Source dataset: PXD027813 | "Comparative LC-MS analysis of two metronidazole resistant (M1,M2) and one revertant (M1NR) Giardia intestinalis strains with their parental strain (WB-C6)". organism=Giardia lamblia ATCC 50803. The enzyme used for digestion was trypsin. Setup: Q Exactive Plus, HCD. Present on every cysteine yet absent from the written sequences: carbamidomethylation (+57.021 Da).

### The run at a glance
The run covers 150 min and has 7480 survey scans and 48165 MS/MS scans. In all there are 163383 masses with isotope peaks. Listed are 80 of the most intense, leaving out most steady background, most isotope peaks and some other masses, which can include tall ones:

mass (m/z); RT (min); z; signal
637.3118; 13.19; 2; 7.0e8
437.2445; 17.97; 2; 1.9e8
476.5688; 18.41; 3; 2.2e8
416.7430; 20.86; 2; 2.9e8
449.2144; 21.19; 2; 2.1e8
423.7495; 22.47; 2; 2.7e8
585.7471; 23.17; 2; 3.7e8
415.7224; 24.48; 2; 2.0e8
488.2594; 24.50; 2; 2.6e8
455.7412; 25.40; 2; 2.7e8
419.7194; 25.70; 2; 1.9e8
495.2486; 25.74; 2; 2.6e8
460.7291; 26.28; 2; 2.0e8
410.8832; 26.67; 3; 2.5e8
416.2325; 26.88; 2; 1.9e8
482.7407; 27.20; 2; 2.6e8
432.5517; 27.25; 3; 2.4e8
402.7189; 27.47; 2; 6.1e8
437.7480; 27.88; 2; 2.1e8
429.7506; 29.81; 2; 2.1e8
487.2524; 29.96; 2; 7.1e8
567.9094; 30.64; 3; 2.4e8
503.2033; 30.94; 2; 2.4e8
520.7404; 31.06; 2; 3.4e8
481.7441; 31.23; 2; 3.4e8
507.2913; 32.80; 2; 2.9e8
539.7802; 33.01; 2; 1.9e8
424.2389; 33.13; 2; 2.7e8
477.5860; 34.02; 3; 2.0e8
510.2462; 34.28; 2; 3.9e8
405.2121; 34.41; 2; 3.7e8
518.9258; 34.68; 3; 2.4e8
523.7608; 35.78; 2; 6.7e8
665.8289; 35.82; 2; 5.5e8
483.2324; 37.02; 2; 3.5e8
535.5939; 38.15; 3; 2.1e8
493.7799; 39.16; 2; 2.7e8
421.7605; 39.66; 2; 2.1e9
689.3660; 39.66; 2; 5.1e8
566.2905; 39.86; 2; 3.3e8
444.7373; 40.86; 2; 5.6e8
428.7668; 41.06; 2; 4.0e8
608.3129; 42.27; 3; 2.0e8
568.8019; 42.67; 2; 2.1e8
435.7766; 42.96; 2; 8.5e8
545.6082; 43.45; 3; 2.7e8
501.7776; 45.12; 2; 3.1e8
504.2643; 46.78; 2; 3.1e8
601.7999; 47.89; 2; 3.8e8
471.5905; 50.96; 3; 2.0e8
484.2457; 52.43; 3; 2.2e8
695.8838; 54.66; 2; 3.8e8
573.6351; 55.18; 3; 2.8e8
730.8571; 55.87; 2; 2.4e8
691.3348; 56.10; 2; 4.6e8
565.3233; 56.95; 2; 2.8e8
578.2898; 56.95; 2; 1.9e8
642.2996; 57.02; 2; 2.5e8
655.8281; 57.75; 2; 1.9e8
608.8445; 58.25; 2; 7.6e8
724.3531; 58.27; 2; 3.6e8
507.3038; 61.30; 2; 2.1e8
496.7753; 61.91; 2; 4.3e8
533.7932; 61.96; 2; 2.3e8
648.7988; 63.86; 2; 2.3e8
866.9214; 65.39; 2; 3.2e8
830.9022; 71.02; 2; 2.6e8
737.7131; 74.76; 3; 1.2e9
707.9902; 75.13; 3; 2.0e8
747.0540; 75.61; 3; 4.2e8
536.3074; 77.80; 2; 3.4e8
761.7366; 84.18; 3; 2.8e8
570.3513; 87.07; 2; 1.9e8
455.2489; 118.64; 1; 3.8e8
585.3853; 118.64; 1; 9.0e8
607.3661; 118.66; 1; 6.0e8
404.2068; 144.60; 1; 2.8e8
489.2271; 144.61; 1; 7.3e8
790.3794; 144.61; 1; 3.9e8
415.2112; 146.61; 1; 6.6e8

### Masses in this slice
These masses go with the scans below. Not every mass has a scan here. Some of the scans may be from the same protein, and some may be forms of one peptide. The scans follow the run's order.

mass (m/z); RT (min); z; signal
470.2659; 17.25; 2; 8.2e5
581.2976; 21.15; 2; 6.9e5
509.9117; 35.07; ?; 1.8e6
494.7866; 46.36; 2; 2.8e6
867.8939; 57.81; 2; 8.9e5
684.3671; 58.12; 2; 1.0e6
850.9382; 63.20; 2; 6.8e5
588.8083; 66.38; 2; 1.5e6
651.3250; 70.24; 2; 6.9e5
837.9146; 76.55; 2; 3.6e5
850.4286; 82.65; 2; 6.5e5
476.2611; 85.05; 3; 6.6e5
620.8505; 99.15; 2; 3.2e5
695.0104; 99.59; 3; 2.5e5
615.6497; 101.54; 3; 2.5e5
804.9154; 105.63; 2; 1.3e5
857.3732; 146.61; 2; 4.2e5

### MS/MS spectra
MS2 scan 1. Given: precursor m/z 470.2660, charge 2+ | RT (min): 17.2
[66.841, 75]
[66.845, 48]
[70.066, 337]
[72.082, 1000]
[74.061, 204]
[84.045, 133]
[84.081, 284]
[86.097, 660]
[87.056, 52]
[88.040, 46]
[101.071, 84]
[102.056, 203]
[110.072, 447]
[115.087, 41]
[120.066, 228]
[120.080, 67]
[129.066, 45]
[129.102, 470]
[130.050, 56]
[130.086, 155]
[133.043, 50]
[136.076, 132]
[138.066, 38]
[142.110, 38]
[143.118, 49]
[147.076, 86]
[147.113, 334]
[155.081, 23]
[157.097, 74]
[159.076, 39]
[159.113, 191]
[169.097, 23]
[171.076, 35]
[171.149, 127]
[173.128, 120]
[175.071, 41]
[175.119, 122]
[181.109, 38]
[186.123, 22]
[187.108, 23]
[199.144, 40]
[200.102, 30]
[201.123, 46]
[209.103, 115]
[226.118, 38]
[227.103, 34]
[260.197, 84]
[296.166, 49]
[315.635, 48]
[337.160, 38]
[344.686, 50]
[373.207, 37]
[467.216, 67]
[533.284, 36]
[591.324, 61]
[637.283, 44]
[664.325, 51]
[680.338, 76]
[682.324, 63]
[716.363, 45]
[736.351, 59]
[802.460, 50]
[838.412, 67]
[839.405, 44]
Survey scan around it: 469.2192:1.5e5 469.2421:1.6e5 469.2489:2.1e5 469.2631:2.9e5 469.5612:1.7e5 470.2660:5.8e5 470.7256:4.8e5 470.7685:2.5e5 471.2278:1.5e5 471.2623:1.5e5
Peptide call: HAQITELK (likely)
Protein: 3'(2'),5'-bisphosphate nucleotidase (GL50803_009353, A8BT23), if the peptide is right
Marked peaks: Imm-T = 74.061, Imm-E-H2O = 84.045, Imm-K-NH3 = 84.081, Imm-L/I = 86.097, Imm-Q = 101.071, Imm-E = 102.056, Imm-H = 110.072, y(1)-H2O = 129.102, y(1)-NH3 = 130.086, y(1) = 147.113, a(2) = 181.109, b(2) = 209.103, y(2) = 260.197, b(3) = 337.160, b(5)-H2O = 533.284, b(6) = 680.338, y(7) = 802.460

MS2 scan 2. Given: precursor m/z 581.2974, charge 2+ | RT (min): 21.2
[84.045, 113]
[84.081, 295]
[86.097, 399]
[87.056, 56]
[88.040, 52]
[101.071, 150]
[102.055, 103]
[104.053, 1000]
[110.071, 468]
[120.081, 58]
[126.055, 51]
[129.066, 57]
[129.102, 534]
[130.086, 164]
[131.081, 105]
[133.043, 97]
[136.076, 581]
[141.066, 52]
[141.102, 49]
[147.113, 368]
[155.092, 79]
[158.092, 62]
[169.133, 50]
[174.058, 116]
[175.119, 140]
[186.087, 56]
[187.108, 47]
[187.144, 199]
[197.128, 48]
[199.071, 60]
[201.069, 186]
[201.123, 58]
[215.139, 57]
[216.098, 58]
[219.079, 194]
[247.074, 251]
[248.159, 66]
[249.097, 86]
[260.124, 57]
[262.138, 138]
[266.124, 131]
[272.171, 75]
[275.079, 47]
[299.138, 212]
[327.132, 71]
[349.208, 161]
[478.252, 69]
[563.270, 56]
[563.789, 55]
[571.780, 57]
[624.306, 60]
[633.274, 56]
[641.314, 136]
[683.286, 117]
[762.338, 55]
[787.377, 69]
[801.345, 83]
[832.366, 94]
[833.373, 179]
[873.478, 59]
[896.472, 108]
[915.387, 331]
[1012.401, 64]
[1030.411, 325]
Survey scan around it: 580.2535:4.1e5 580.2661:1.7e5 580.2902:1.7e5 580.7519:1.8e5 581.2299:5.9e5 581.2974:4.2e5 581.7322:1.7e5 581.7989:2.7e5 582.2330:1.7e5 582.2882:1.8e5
Peptide call: HQTASVYIDK (near certain)
Protein: Uncharacterized protein (GL50803_0016342, A8BES0)
Marked peaks: Imm-Q-NH3 = 84.045, Imm-K-NH3 = 84.081, Imm-L/I = 86.097, Imm-D = 88.040, Imm-Q = 101.071, Imm-H = 110.071, y(1)-H2O = 129.102, y(1)-NH3 = 130.086, Imm-Y = 136.076, y(1) = 147.113, b(2)-NH3 = 249.097, internal TAS = 260.124, y(2) = 262.138, b(2) = 266.124, b(6) = 624.306, b(7) = 787.377, y(8) = 896.472

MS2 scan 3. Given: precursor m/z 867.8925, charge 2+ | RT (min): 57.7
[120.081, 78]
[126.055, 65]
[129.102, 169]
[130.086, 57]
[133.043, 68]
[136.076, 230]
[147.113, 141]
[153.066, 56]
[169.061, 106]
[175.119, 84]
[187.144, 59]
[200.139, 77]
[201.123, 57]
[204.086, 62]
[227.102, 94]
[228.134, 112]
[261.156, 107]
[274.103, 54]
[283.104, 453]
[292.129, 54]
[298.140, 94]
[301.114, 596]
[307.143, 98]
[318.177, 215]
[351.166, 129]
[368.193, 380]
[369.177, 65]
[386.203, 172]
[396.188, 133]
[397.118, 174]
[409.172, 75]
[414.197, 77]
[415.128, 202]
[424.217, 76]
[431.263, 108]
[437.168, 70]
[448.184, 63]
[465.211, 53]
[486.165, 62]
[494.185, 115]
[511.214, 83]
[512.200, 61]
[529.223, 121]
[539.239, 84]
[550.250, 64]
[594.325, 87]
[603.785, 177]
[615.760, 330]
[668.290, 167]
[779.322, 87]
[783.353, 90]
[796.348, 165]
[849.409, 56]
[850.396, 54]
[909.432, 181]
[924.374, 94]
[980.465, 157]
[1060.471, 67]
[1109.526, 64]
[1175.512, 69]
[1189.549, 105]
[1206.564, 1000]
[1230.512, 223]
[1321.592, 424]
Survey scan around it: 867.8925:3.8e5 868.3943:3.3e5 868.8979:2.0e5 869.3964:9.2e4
Peptide call: EGNIDPEALQEDNYK (near certain)
Protein: Uncharacterized protein (GL50803_0016342, A8BES0)
Marked peaks: y(1)-H2O = 129.102, y(1)-NH3 = 130.086, Imm-Y = 136.076, y(1) = 147.113, b(2)-H2O = 169.061, internal NI-CO = 200.139, internal PE = 227.102, internal NI = 228.134, b(3)-H2O = 283.104, internal PEA = 298.140, b(3) = 301.114, a(4) = 386.203, b(4)-H2O = 396.188, b(4) = 414.197, y(3) = 424.217, b(5)-H2O = 511.214, b(5)-NH3 = 512.200, b(5) = 529.223, y(10)^2 = 603.785, y(5) = 668.290, y(6)-NH3 = 779.322, y(6) = 796.348, y(7) = 909.432, y(8) = 980.465, y(10)-NH3 = 1189.549, y(10) = 1206.564, y(11) = 1321.592

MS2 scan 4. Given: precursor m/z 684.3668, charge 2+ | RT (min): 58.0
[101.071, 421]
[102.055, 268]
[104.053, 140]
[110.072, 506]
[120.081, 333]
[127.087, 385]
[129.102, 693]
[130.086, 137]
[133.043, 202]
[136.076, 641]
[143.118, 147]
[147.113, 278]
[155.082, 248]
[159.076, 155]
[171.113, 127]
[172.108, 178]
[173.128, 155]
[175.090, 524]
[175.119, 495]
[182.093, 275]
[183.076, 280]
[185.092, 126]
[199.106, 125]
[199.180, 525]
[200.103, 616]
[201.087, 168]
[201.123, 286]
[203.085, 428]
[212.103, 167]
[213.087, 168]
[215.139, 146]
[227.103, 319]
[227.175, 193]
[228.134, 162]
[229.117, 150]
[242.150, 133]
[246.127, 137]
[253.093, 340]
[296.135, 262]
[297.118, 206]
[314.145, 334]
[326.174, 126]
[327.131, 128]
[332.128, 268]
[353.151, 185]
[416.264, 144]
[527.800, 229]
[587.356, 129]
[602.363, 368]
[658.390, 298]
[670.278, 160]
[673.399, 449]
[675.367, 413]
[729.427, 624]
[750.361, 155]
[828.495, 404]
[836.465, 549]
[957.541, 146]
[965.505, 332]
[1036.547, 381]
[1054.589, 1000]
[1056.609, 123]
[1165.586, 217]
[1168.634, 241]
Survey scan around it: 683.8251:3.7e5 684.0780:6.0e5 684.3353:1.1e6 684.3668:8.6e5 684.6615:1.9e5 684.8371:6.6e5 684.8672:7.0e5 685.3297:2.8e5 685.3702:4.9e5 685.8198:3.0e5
Peptide call: QANPEVAAAVLER (near certain)
Protein: Uncharacterized protein (GL50803_0016342, A8BES0)
Marked peaks: a(1) = 101.071, Imm-E = 102.055, a(2) = 172.108, y(1) = 175.119, b(2)-H2O = 182.093, b(2)-NH3 = 183.076, b(2) = 200.103, internal VAA = 242.150, b(3)-H2O = 296.135, b(3)-NH3 = 297.118, b(3) = 314.145, internal PEV = 326.174, y(10)^2 = 527.800, y(5) = 587.356, y(6) = 658.390, prec-H2O^2 = 675.367, y(7) = 729.427, y(8) = 828.495, y(9) = 957.541, y(10) = 1054.589, y(11) = 1168.634

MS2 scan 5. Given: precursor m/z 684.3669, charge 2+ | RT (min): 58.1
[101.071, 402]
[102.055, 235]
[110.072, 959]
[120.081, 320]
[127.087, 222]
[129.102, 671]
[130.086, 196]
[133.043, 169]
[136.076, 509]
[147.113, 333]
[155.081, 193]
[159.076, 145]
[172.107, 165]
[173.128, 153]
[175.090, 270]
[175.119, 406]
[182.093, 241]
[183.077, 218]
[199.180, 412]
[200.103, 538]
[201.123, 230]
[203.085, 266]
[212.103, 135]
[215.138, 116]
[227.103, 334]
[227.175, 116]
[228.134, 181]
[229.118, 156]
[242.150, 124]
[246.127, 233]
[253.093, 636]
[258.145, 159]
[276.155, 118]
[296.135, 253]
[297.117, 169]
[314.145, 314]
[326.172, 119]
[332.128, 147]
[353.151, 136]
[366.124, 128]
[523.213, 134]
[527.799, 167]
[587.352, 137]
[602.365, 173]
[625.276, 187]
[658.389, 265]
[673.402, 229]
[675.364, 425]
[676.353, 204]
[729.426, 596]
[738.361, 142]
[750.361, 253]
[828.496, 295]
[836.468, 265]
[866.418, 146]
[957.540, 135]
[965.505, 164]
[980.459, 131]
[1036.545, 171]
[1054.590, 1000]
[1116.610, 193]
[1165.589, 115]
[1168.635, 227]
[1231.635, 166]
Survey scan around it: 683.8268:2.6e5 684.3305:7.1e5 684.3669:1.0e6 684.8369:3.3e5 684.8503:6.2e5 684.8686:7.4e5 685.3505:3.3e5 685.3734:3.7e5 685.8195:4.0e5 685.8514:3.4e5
Same precursor as scan 4 and at about the same time. Recurring here: scan 4's y(5), y(6), y(7), y(8), y(9), y(10), y(10)^2 and y(11).
Peptide call: QANPEVAAAVLER (near certain)
Protein: Uncharacterized protein (GL50803_0016342, A8BES0)
Marked peaks: a(1) = 101.071, Imm-E = 102.055, a(2) = 172.107, y(1) = 175.119, b(2)-H2O = 182.093, b(2)-NH3 = 183.077, b(2) = 200.103, internal VAA = 242.150, b(3)-H2O = 296.135, b(3)-NH3 = 297.117, b(3) = 314.145, internal PEV = 326.172, b(5)-NH3 = 523.213, y(10)^2 = 527.799, y(5) = 587.352, y(6) = 658.389, prec-H2O^2 = 675.364, y(7) = 729.426, y(8) = 828.496, y(9) = 957.540, y(10) = 1054.590, y(11) = 1168.635
Apparently also in the isolation window: HDMQLLQNLEK [z=2] - y(1) = 147.113, b(2) = 253.093, y(2) = 276.155, b(5) = 625.276, b(6) = 738.361, b(7) = 866.418, b(8) = 980.459, y(9) = 1116.610, y(10) = 1231.635

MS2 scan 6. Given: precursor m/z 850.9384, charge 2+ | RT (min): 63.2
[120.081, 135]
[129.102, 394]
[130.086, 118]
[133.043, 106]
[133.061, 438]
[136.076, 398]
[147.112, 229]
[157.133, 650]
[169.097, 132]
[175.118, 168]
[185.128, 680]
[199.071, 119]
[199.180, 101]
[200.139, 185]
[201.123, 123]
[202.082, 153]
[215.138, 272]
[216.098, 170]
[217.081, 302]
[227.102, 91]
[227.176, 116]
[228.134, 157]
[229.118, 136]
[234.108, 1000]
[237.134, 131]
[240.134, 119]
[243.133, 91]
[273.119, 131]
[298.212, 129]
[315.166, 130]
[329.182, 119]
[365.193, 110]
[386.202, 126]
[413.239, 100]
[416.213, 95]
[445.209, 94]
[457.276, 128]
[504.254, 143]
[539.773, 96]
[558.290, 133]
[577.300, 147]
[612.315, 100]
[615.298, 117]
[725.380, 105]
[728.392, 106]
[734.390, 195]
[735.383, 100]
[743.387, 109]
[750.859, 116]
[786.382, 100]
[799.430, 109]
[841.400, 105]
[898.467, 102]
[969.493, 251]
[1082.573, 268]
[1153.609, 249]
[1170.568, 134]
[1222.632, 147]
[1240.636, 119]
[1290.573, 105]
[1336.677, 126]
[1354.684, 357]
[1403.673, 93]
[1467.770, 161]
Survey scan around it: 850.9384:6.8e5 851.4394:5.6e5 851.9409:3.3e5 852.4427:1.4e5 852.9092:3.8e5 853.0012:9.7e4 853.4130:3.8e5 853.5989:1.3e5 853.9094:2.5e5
Peptide call: no peptide assigned

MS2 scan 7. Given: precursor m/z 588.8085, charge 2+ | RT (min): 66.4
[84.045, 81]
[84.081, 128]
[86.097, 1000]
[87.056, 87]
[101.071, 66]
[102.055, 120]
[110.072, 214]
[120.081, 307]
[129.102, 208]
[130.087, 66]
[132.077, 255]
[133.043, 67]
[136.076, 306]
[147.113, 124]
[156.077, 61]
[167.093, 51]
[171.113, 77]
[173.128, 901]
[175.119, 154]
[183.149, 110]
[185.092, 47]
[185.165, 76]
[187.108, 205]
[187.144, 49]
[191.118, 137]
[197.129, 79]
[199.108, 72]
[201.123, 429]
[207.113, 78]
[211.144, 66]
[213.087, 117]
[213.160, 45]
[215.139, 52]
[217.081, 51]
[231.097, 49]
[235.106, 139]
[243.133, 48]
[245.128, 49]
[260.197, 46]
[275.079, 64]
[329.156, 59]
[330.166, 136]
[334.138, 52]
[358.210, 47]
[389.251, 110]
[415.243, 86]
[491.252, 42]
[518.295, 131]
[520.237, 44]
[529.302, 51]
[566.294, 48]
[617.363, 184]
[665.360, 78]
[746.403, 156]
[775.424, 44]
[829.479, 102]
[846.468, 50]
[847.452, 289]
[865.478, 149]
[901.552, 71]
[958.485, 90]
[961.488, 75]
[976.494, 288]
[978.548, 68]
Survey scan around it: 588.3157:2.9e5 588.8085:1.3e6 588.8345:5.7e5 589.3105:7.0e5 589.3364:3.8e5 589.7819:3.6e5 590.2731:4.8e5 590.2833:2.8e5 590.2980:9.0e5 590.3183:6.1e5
Peptide call: SLETEVETLR (near certain)
Protein: Uncharacterized protein (GL50803_0016342, A8BES0)
Marked peaks: Imm-E-H2O = 84.045, Imm-L/I = 86.097, Imm-E = 102.055, a(2) = 173.128, y(1) = 175.119, internal TL-CO = 187.144, internal TL-H2O = 197.129, b(2) = 201.123, internal ET-H2O = 213.087, internal TL = 215.139, internal ET = 231.097, internal LE = 243.133, b(3) = 330.166, y(3) = 389.251, y(4) = 518.295, y(5) = 617.363, y(6) = 746.403, y(7) = 847.452, y(8)-H2O = 958.485, y(8) = 976.494

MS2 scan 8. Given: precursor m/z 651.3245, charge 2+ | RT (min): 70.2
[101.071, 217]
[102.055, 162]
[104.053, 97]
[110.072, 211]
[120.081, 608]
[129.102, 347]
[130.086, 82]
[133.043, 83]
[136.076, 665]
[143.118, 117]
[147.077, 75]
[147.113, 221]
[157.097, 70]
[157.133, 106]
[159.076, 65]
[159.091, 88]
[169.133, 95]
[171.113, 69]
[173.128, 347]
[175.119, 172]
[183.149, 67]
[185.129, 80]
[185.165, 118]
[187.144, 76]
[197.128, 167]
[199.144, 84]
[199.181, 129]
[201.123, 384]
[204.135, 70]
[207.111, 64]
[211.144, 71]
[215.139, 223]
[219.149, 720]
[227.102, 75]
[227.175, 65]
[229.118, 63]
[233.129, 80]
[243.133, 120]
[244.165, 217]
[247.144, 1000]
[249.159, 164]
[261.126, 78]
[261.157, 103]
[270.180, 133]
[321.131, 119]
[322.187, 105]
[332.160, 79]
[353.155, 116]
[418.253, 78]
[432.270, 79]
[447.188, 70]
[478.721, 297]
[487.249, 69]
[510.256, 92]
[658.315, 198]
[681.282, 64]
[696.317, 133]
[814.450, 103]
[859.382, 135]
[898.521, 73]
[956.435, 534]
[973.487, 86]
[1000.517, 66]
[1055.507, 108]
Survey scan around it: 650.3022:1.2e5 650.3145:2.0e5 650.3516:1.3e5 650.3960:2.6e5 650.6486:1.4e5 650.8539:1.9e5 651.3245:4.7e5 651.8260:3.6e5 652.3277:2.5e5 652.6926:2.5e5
Peptide call: FVVPYADAYEK (near certain)
Protein: Uncharacterized protein (GL50803_0013775, A8BAC7)
Marked peaks: Imm-E = 102.055, Imm-F = 120.081, y(1)-H2O = 129.102, y(1)-NH3 = 130.086, Imm-Y = 136.076, y(1) = 147.113, internal VP-CO = 169.133, internal VP = 197.128, internal VV = 199.144, a(2) = 219.149, b(2) = 247.144, internal PYA = 332.160, internal PYAD = 447.188, y(8)^2 = 478.721, y(4) = 510.256, y(6) = 696.317, y(7) = 859.382, y(8) = 956.435, y(9) = 1055.507

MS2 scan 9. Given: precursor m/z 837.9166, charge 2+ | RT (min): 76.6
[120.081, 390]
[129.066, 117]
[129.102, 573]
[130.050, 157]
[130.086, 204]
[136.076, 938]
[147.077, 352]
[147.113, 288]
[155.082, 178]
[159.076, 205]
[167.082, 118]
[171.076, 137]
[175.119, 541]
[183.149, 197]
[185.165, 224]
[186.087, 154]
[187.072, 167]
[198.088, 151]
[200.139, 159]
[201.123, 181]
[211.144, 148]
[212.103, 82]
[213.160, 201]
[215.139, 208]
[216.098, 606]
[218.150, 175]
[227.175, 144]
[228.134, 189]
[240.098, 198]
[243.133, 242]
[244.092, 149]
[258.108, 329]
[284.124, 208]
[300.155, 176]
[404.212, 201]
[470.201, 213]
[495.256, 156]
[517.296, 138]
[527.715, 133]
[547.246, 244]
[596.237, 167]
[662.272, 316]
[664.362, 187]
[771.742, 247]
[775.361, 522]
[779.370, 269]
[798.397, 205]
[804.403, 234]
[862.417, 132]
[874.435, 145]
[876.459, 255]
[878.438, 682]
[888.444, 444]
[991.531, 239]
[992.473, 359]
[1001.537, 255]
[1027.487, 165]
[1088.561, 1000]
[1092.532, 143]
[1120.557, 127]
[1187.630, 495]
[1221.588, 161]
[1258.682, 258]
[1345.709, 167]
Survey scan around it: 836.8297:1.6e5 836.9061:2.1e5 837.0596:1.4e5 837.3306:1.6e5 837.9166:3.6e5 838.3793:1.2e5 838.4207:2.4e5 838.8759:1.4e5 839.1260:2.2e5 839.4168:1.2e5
Peptide call: NTNSAVSLLLDEQDR (near certain)
Protein: Uncharacterized protein (GL50803_0016342, A8BES0)
Marked peaks: y(1) = 175.119, b(2)-H2O = 198.088, b(2) = 216.098, b(5)-H2O = 470.201, y(4) = 547.246, y(5) = 662.272, y(6) = 775.361, y(7) = 888.444, y(8) = 1001.537, y(9) = 1088.561, y(10) = 1187.630, y(11) = 1258.682, y(12) = 1345.709

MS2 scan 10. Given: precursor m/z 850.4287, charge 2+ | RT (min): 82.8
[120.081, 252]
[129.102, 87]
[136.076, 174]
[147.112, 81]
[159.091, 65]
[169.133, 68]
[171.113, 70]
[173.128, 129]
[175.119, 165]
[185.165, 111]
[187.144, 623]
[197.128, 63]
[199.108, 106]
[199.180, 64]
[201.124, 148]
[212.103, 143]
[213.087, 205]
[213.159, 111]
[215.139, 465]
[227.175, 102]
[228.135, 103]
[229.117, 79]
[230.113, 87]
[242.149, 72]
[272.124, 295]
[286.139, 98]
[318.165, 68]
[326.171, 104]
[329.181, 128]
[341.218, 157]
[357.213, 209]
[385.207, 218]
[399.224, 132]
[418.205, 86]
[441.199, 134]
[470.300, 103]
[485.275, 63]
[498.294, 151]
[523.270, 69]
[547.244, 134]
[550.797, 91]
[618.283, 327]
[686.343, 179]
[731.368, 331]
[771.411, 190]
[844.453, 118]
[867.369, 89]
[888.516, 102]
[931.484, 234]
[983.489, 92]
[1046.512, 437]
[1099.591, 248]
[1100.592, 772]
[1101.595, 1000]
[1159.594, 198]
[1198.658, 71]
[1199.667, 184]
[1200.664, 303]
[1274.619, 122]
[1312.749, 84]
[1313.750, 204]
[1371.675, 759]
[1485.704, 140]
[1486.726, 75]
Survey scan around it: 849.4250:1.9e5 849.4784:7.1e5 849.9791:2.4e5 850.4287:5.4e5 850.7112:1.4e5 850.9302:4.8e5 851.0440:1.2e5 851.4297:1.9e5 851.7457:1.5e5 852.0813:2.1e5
Peptide call: TLNPDIDSLLAENER (near certain)
Protein: Uncharacterized protein (GL50803_0016342, A8BES0)
Marked peaks: y(1) = 175.119, a(2) = 187.144, b(2)-H2O = 197.128, b(2) = 215.139, internal PDI = 326.171, b(3) = 329.181, y(3) = 418.205, internal PDID = 441.199, y(4) = 547.244, y(5) = 618.283, y(12)^2 = 686.343, y(6) = 731.368, y(7) = 844.453, y(8) = 931.484, y(9) = 1046.512, y(10) = 1159.594, y(11) = 1274.619, y(12) = 1371.675, y(13) = 1485.704

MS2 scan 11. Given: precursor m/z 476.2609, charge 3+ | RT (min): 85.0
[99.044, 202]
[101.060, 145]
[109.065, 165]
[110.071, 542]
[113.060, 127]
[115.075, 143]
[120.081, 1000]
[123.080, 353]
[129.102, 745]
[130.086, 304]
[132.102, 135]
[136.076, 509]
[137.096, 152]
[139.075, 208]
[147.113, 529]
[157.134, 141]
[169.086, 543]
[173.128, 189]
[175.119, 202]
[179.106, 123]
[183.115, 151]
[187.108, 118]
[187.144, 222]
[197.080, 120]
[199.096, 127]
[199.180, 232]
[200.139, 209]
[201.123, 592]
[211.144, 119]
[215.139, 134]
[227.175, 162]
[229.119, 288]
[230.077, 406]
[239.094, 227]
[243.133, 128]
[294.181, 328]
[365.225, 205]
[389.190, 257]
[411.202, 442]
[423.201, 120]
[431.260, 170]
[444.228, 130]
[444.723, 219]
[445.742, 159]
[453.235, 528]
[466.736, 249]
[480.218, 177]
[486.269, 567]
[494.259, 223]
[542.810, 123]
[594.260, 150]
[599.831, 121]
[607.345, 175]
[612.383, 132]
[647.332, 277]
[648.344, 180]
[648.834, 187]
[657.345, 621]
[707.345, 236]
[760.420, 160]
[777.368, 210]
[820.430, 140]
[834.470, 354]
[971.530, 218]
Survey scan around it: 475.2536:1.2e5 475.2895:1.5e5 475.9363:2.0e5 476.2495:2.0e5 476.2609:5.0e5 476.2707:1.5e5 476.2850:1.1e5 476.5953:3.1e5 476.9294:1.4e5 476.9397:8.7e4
Peptide call: IDNLHNILEAFK (near certain)
Protein: Uncharacterized protein (GL50803_0016342, A8BES0)
Marked peaks: Imm-H = 110.071, Imm-F = 120.081, y(1)-H2O = 129.102, y(1)-NH3 = 130.086, y(1) = 147.113, y(3)^2 = 183.115, internal IL-CO = 199.180, a(2) = 201.123, internal LE-CO = 215.139, internal IL = 227.175, b(2) = 229.119, internal DN = 230.077, internal LE = 243.133, y(2) = 294.181, internal DNLH = 480.218, y(8)^2 = 486.269, y(4) = 494.259, y(9)^2 = 542.810, y(10)^2 = 599.831, y(5) = 607.345, y(11)-H2O^2 = 648.344, y(11)-NH3^2 = 648.834, y(11)^2 = 657.345, b(6) = 707.345, b(7) = 820.430, y(7) = 834.470, y(8) = 971.530

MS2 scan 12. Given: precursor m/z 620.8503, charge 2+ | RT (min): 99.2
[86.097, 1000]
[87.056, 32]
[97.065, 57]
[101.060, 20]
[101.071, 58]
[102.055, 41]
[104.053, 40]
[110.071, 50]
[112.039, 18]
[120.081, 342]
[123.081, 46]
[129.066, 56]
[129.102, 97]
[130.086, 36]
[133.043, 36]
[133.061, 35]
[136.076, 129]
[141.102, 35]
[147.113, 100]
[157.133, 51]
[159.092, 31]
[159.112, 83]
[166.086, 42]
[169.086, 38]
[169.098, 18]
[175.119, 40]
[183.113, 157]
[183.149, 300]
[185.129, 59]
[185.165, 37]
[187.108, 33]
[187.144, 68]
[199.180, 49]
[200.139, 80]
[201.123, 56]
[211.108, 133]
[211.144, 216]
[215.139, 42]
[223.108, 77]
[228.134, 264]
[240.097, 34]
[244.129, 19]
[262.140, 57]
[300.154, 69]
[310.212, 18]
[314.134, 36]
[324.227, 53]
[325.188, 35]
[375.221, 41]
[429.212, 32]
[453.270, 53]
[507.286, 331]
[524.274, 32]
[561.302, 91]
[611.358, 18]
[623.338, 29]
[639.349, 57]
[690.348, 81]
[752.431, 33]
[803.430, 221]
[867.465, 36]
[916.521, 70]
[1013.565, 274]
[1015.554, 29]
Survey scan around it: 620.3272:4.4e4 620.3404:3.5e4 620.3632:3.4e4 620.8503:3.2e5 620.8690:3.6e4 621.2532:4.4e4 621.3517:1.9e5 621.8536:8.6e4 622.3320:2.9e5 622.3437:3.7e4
Peptide call: LNPLLEWIDK (near certain)
Protein: 3'(2'),5'-bisphosphate nucleotidase (GL50803_009353, A8BT23)
Marked peaks: Imm-L/I = 86.097, Imm-N = 87.056, Imm-E = 102.055, y(1)-H2O = 129.102, y(1)-NH3 = 130.086, y(1) = 147.113, Imm-W = 159.092, internal PL-CO = 183.149, a(2) = 200.139, b(2)-NH3 = 211.108, internal PL = 211.144, b(2) = 228.134, y(2)-H2O = 244.129, y(2) = 262.140, internal PLL = 324.227, b(3) = 325.188, y(3) = 375.221, internal LEW = 429.212, internal PLLE = 453.270, y(8)^2 = 507.286, y(4) = 561.302, internal PLLEW = 639.349, y(5) = 690.348, internal PLLEWI = 752.431, y(6) = 803.430, y(7) = 916.521, y(8) = 1013.565

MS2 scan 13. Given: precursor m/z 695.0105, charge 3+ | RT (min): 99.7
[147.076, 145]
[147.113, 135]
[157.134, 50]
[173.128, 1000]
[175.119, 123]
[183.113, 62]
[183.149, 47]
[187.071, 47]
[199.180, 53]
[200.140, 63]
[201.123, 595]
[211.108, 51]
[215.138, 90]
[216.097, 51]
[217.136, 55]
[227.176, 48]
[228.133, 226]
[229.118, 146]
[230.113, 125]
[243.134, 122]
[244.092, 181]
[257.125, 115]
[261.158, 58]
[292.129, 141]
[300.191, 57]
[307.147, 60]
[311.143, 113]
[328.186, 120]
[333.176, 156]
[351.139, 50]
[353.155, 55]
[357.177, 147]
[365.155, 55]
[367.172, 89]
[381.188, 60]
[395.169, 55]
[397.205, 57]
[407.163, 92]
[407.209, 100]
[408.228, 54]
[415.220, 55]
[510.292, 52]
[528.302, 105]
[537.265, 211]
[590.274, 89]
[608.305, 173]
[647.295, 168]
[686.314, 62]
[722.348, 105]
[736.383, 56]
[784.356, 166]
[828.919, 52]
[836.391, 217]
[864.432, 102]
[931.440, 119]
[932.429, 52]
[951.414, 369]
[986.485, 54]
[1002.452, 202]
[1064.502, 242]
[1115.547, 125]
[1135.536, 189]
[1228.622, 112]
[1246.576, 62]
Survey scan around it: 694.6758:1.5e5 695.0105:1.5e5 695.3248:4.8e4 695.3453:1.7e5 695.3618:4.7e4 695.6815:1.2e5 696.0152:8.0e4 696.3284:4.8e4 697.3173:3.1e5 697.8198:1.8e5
Peptide call: SIVDLYQQALDNNAGFADK selected as M+1 (near certain)
Protein: Uncharacterized protein (GL50803_0016342, A8BES0)
Marked peaks: y(1) = 147.113, a(2) = 173.128, b(2)-H2O = 183.113, internal AD = 187.071, b(2) = 201.123, internal DL = 229.118, internal QQ = 257.125, internal YQ = 292.129, b(3) = 300.191, internal IVD = 328.186, y(3) = 333.176, b(4)-H2O = 397.205, b(4) = 415.220, b(5)-H2O = 510.292, b(5) = 528.302, y(5) = 537.265, y(6) = 608.305, y(7) = 722.348, y(8) = 836.391, y(9) = 951.414, y(10) = 1064.502, y(11) = 1135.536, b(11)-H2O = 1228.622, y(12)-NH3 = 1246.576

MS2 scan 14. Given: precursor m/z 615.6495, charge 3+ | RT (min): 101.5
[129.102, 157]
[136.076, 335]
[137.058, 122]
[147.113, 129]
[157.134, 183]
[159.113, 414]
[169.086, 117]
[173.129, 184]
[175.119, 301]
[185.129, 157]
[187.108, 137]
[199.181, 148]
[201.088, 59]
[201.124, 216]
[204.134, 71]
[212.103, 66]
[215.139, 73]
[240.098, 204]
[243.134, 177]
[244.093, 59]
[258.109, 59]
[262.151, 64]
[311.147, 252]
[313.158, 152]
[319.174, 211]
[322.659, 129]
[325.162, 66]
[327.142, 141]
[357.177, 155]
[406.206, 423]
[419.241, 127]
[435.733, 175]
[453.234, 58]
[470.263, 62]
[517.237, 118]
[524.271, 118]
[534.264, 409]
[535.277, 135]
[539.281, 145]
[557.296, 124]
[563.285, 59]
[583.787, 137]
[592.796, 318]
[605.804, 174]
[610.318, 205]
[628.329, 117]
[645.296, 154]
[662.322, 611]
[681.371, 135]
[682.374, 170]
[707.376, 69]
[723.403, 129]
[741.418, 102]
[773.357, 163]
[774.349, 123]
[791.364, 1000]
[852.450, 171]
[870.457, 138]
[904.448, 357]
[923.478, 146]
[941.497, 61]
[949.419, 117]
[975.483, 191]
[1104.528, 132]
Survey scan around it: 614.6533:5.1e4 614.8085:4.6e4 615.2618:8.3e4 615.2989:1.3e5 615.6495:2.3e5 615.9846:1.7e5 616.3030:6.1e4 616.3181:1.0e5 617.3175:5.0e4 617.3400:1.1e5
Peptide call: QDLLASIEAIEQQSGSR (near certain)
Protein: Uncharacterized protein (GL50803_0016342, A8BES0)
Marked peaks: internal LA-CO = 157.134, internal SI-CO = 173.129, y(1) = 175.119, internal LA = 185.129, internal EA = 201.088, internal SI = 201.124, internal IE-CO = 215.139, internal EQ-H2O = 240.098, internal IE = 243.134, b(2) = 244.093, internal EQ = 258.109, y(2) = 262.151, y(3) = 319.174, y(6)-H2O^2 = 322.659, b(3) = 357.177, y(4) = 406.206, b(4)-NH3 = 453.234, b(4) = 470.263, y(5)-NH3 = 517.237, b(5)-NH3 = 524.271, y(5) = 534.264, b(6)-H2O = 610.318, b(6) = 628.329, y(6)-NH3 = 645.296, y(6) = 662.322, b(7)-H2O = 723.403, b(7) = 741.418, y(7)-H2O = 773.357, y(7) = 791.364, b(8)-H2O = 852.450, b(8) = 870.457, y(8) = 904.448, b(9)-H2O = 923.478, b(9) = 941.497, y(9) = 975.483, y(10) = 1104.528

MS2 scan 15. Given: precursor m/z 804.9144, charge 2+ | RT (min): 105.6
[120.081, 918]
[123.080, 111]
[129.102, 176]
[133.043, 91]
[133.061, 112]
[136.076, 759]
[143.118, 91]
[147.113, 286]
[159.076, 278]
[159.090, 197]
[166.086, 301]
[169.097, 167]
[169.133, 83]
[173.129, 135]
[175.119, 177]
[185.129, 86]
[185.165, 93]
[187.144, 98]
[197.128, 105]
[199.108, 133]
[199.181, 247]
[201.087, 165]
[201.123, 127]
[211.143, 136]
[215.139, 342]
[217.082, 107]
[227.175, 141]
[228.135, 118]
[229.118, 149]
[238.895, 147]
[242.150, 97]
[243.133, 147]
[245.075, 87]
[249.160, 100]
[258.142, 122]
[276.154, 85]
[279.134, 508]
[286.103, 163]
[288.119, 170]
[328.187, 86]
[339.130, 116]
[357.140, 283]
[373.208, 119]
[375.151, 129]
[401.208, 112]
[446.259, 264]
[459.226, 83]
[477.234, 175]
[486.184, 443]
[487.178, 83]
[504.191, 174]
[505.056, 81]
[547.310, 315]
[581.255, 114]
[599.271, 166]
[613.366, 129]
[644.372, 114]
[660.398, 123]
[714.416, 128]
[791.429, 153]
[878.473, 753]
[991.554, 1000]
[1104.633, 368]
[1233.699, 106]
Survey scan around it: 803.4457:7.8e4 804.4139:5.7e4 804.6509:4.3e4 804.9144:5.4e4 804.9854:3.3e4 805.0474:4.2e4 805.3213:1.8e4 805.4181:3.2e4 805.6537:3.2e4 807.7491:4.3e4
Peptide call: ESSAEILSMITGLEK selected as M+1 (near certain)
Protein: Uncharacterized protein (GL50803_0016342, A8BES0)
Marked peaks: y(1)-H2O = 129.102, y(1) = 147.113, b(2) = 217.082, y(2)-H2O = 258.142, y(2) = 276.154, b(3)-H2O = 286.103, internal SAE = 288.119, b(4)-H2O = 357.140, b(4) = 375.151, y(4) = 446.259, b(5)-H2O = 486.184, b(5) = 504.191, y(5) = 547.310, b(6)-H2O = 599.271, y(6) = 660.398, y(7) = 791.429, y(8) = 878.473, y(9) = 991.554, y(10) = 1104.633, y(11) = 1233.699

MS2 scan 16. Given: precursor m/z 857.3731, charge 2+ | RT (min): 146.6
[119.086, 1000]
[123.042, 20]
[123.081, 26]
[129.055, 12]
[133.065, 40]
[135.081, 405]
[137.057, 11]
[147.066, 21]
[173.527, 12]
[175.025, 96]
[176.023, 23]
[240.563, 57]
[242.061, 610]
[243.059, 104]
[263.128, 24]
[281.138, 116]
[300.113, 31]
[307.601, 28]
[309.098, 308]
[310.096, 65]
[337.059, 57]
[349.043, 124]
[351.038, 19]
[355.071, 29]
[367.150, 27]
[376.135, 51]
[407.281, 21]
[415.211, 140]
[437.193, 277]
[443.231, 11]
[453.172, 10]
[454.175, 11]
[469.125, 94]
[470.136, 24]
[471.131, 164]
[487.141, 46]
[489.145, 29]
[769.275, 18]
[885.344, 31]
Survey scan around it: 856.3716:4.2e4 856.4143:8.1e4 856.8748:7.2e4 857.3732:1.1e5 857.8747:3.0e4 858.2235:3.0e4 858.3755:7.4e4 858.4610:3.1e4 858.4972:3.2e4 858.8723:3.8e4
Peptide call: unknown

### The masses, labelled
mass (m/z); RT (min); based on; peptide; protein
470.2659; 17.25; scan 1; HAQITELK (uncertain); 3'(2'),5'-bisphosphate nucleotidase (A8BT23), if the peptide is right
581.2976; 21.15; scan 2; HQTASVYIDK; Uncharacterized protein (A8BES0)
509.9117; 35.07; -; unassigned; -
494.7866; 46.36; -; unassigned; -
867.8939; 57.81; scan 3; EGNIDPEALQEDNYK; Uncharacterized protein (A8BES0)
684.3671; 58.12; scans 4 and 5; QANPEVAAAVLER; Uncharacterized protein (A8BES0)
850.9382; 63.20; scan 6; unassigned; -
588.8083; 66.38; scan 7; SLETEVETLR; Uncharacterized protein (A8BES0)
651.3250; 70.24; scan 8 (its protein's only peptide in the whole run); FVVPYADAYEK; Uncharacterized protein (A8BAC7) (rests on one peptide)
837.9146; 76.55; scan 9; NTNSAVSLLLDEQDR; Uncharacterized protein (A8BES0)
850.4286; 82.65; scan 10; TLNPDIDSLLAENER; Uncharacterized protein (A8BES0)
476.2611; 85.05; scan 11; IDNLHNILEAFK; Uncharacterized protein (A8BES0)
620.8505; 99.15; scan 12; LNPLLEWIDK; 3'(2'),5'-bisphosphate nucleotidase (A8BT23)
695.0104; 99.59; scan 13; SIVDLYQQALDNNAGFADK selected as M+1; Uncharacterized protein (A8BES0)
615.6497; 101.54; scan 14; QDLLASIEAIEQQSGSR; Uncharacterized protein (A8BES0)
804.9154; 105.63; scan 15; ESSAEILSMITGLEK selected as M+1; Uncharacterized protein (A8BES0)
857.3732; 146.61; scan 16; unassigned; -

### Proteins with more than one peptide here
- Scans 2, 3, 4, 5, 7, 9, 10, 11, 13, 14 and 15: 10 peptides of Uncharacterized protein (GL50803_0016342, A8BES0). These scans cover residues 99-115, 267-276, 424-442, 647-661, 719-733, 791-805, 989-1003, 1074-1083, 1321-1332 and 1429-1441 of its 1652 residues.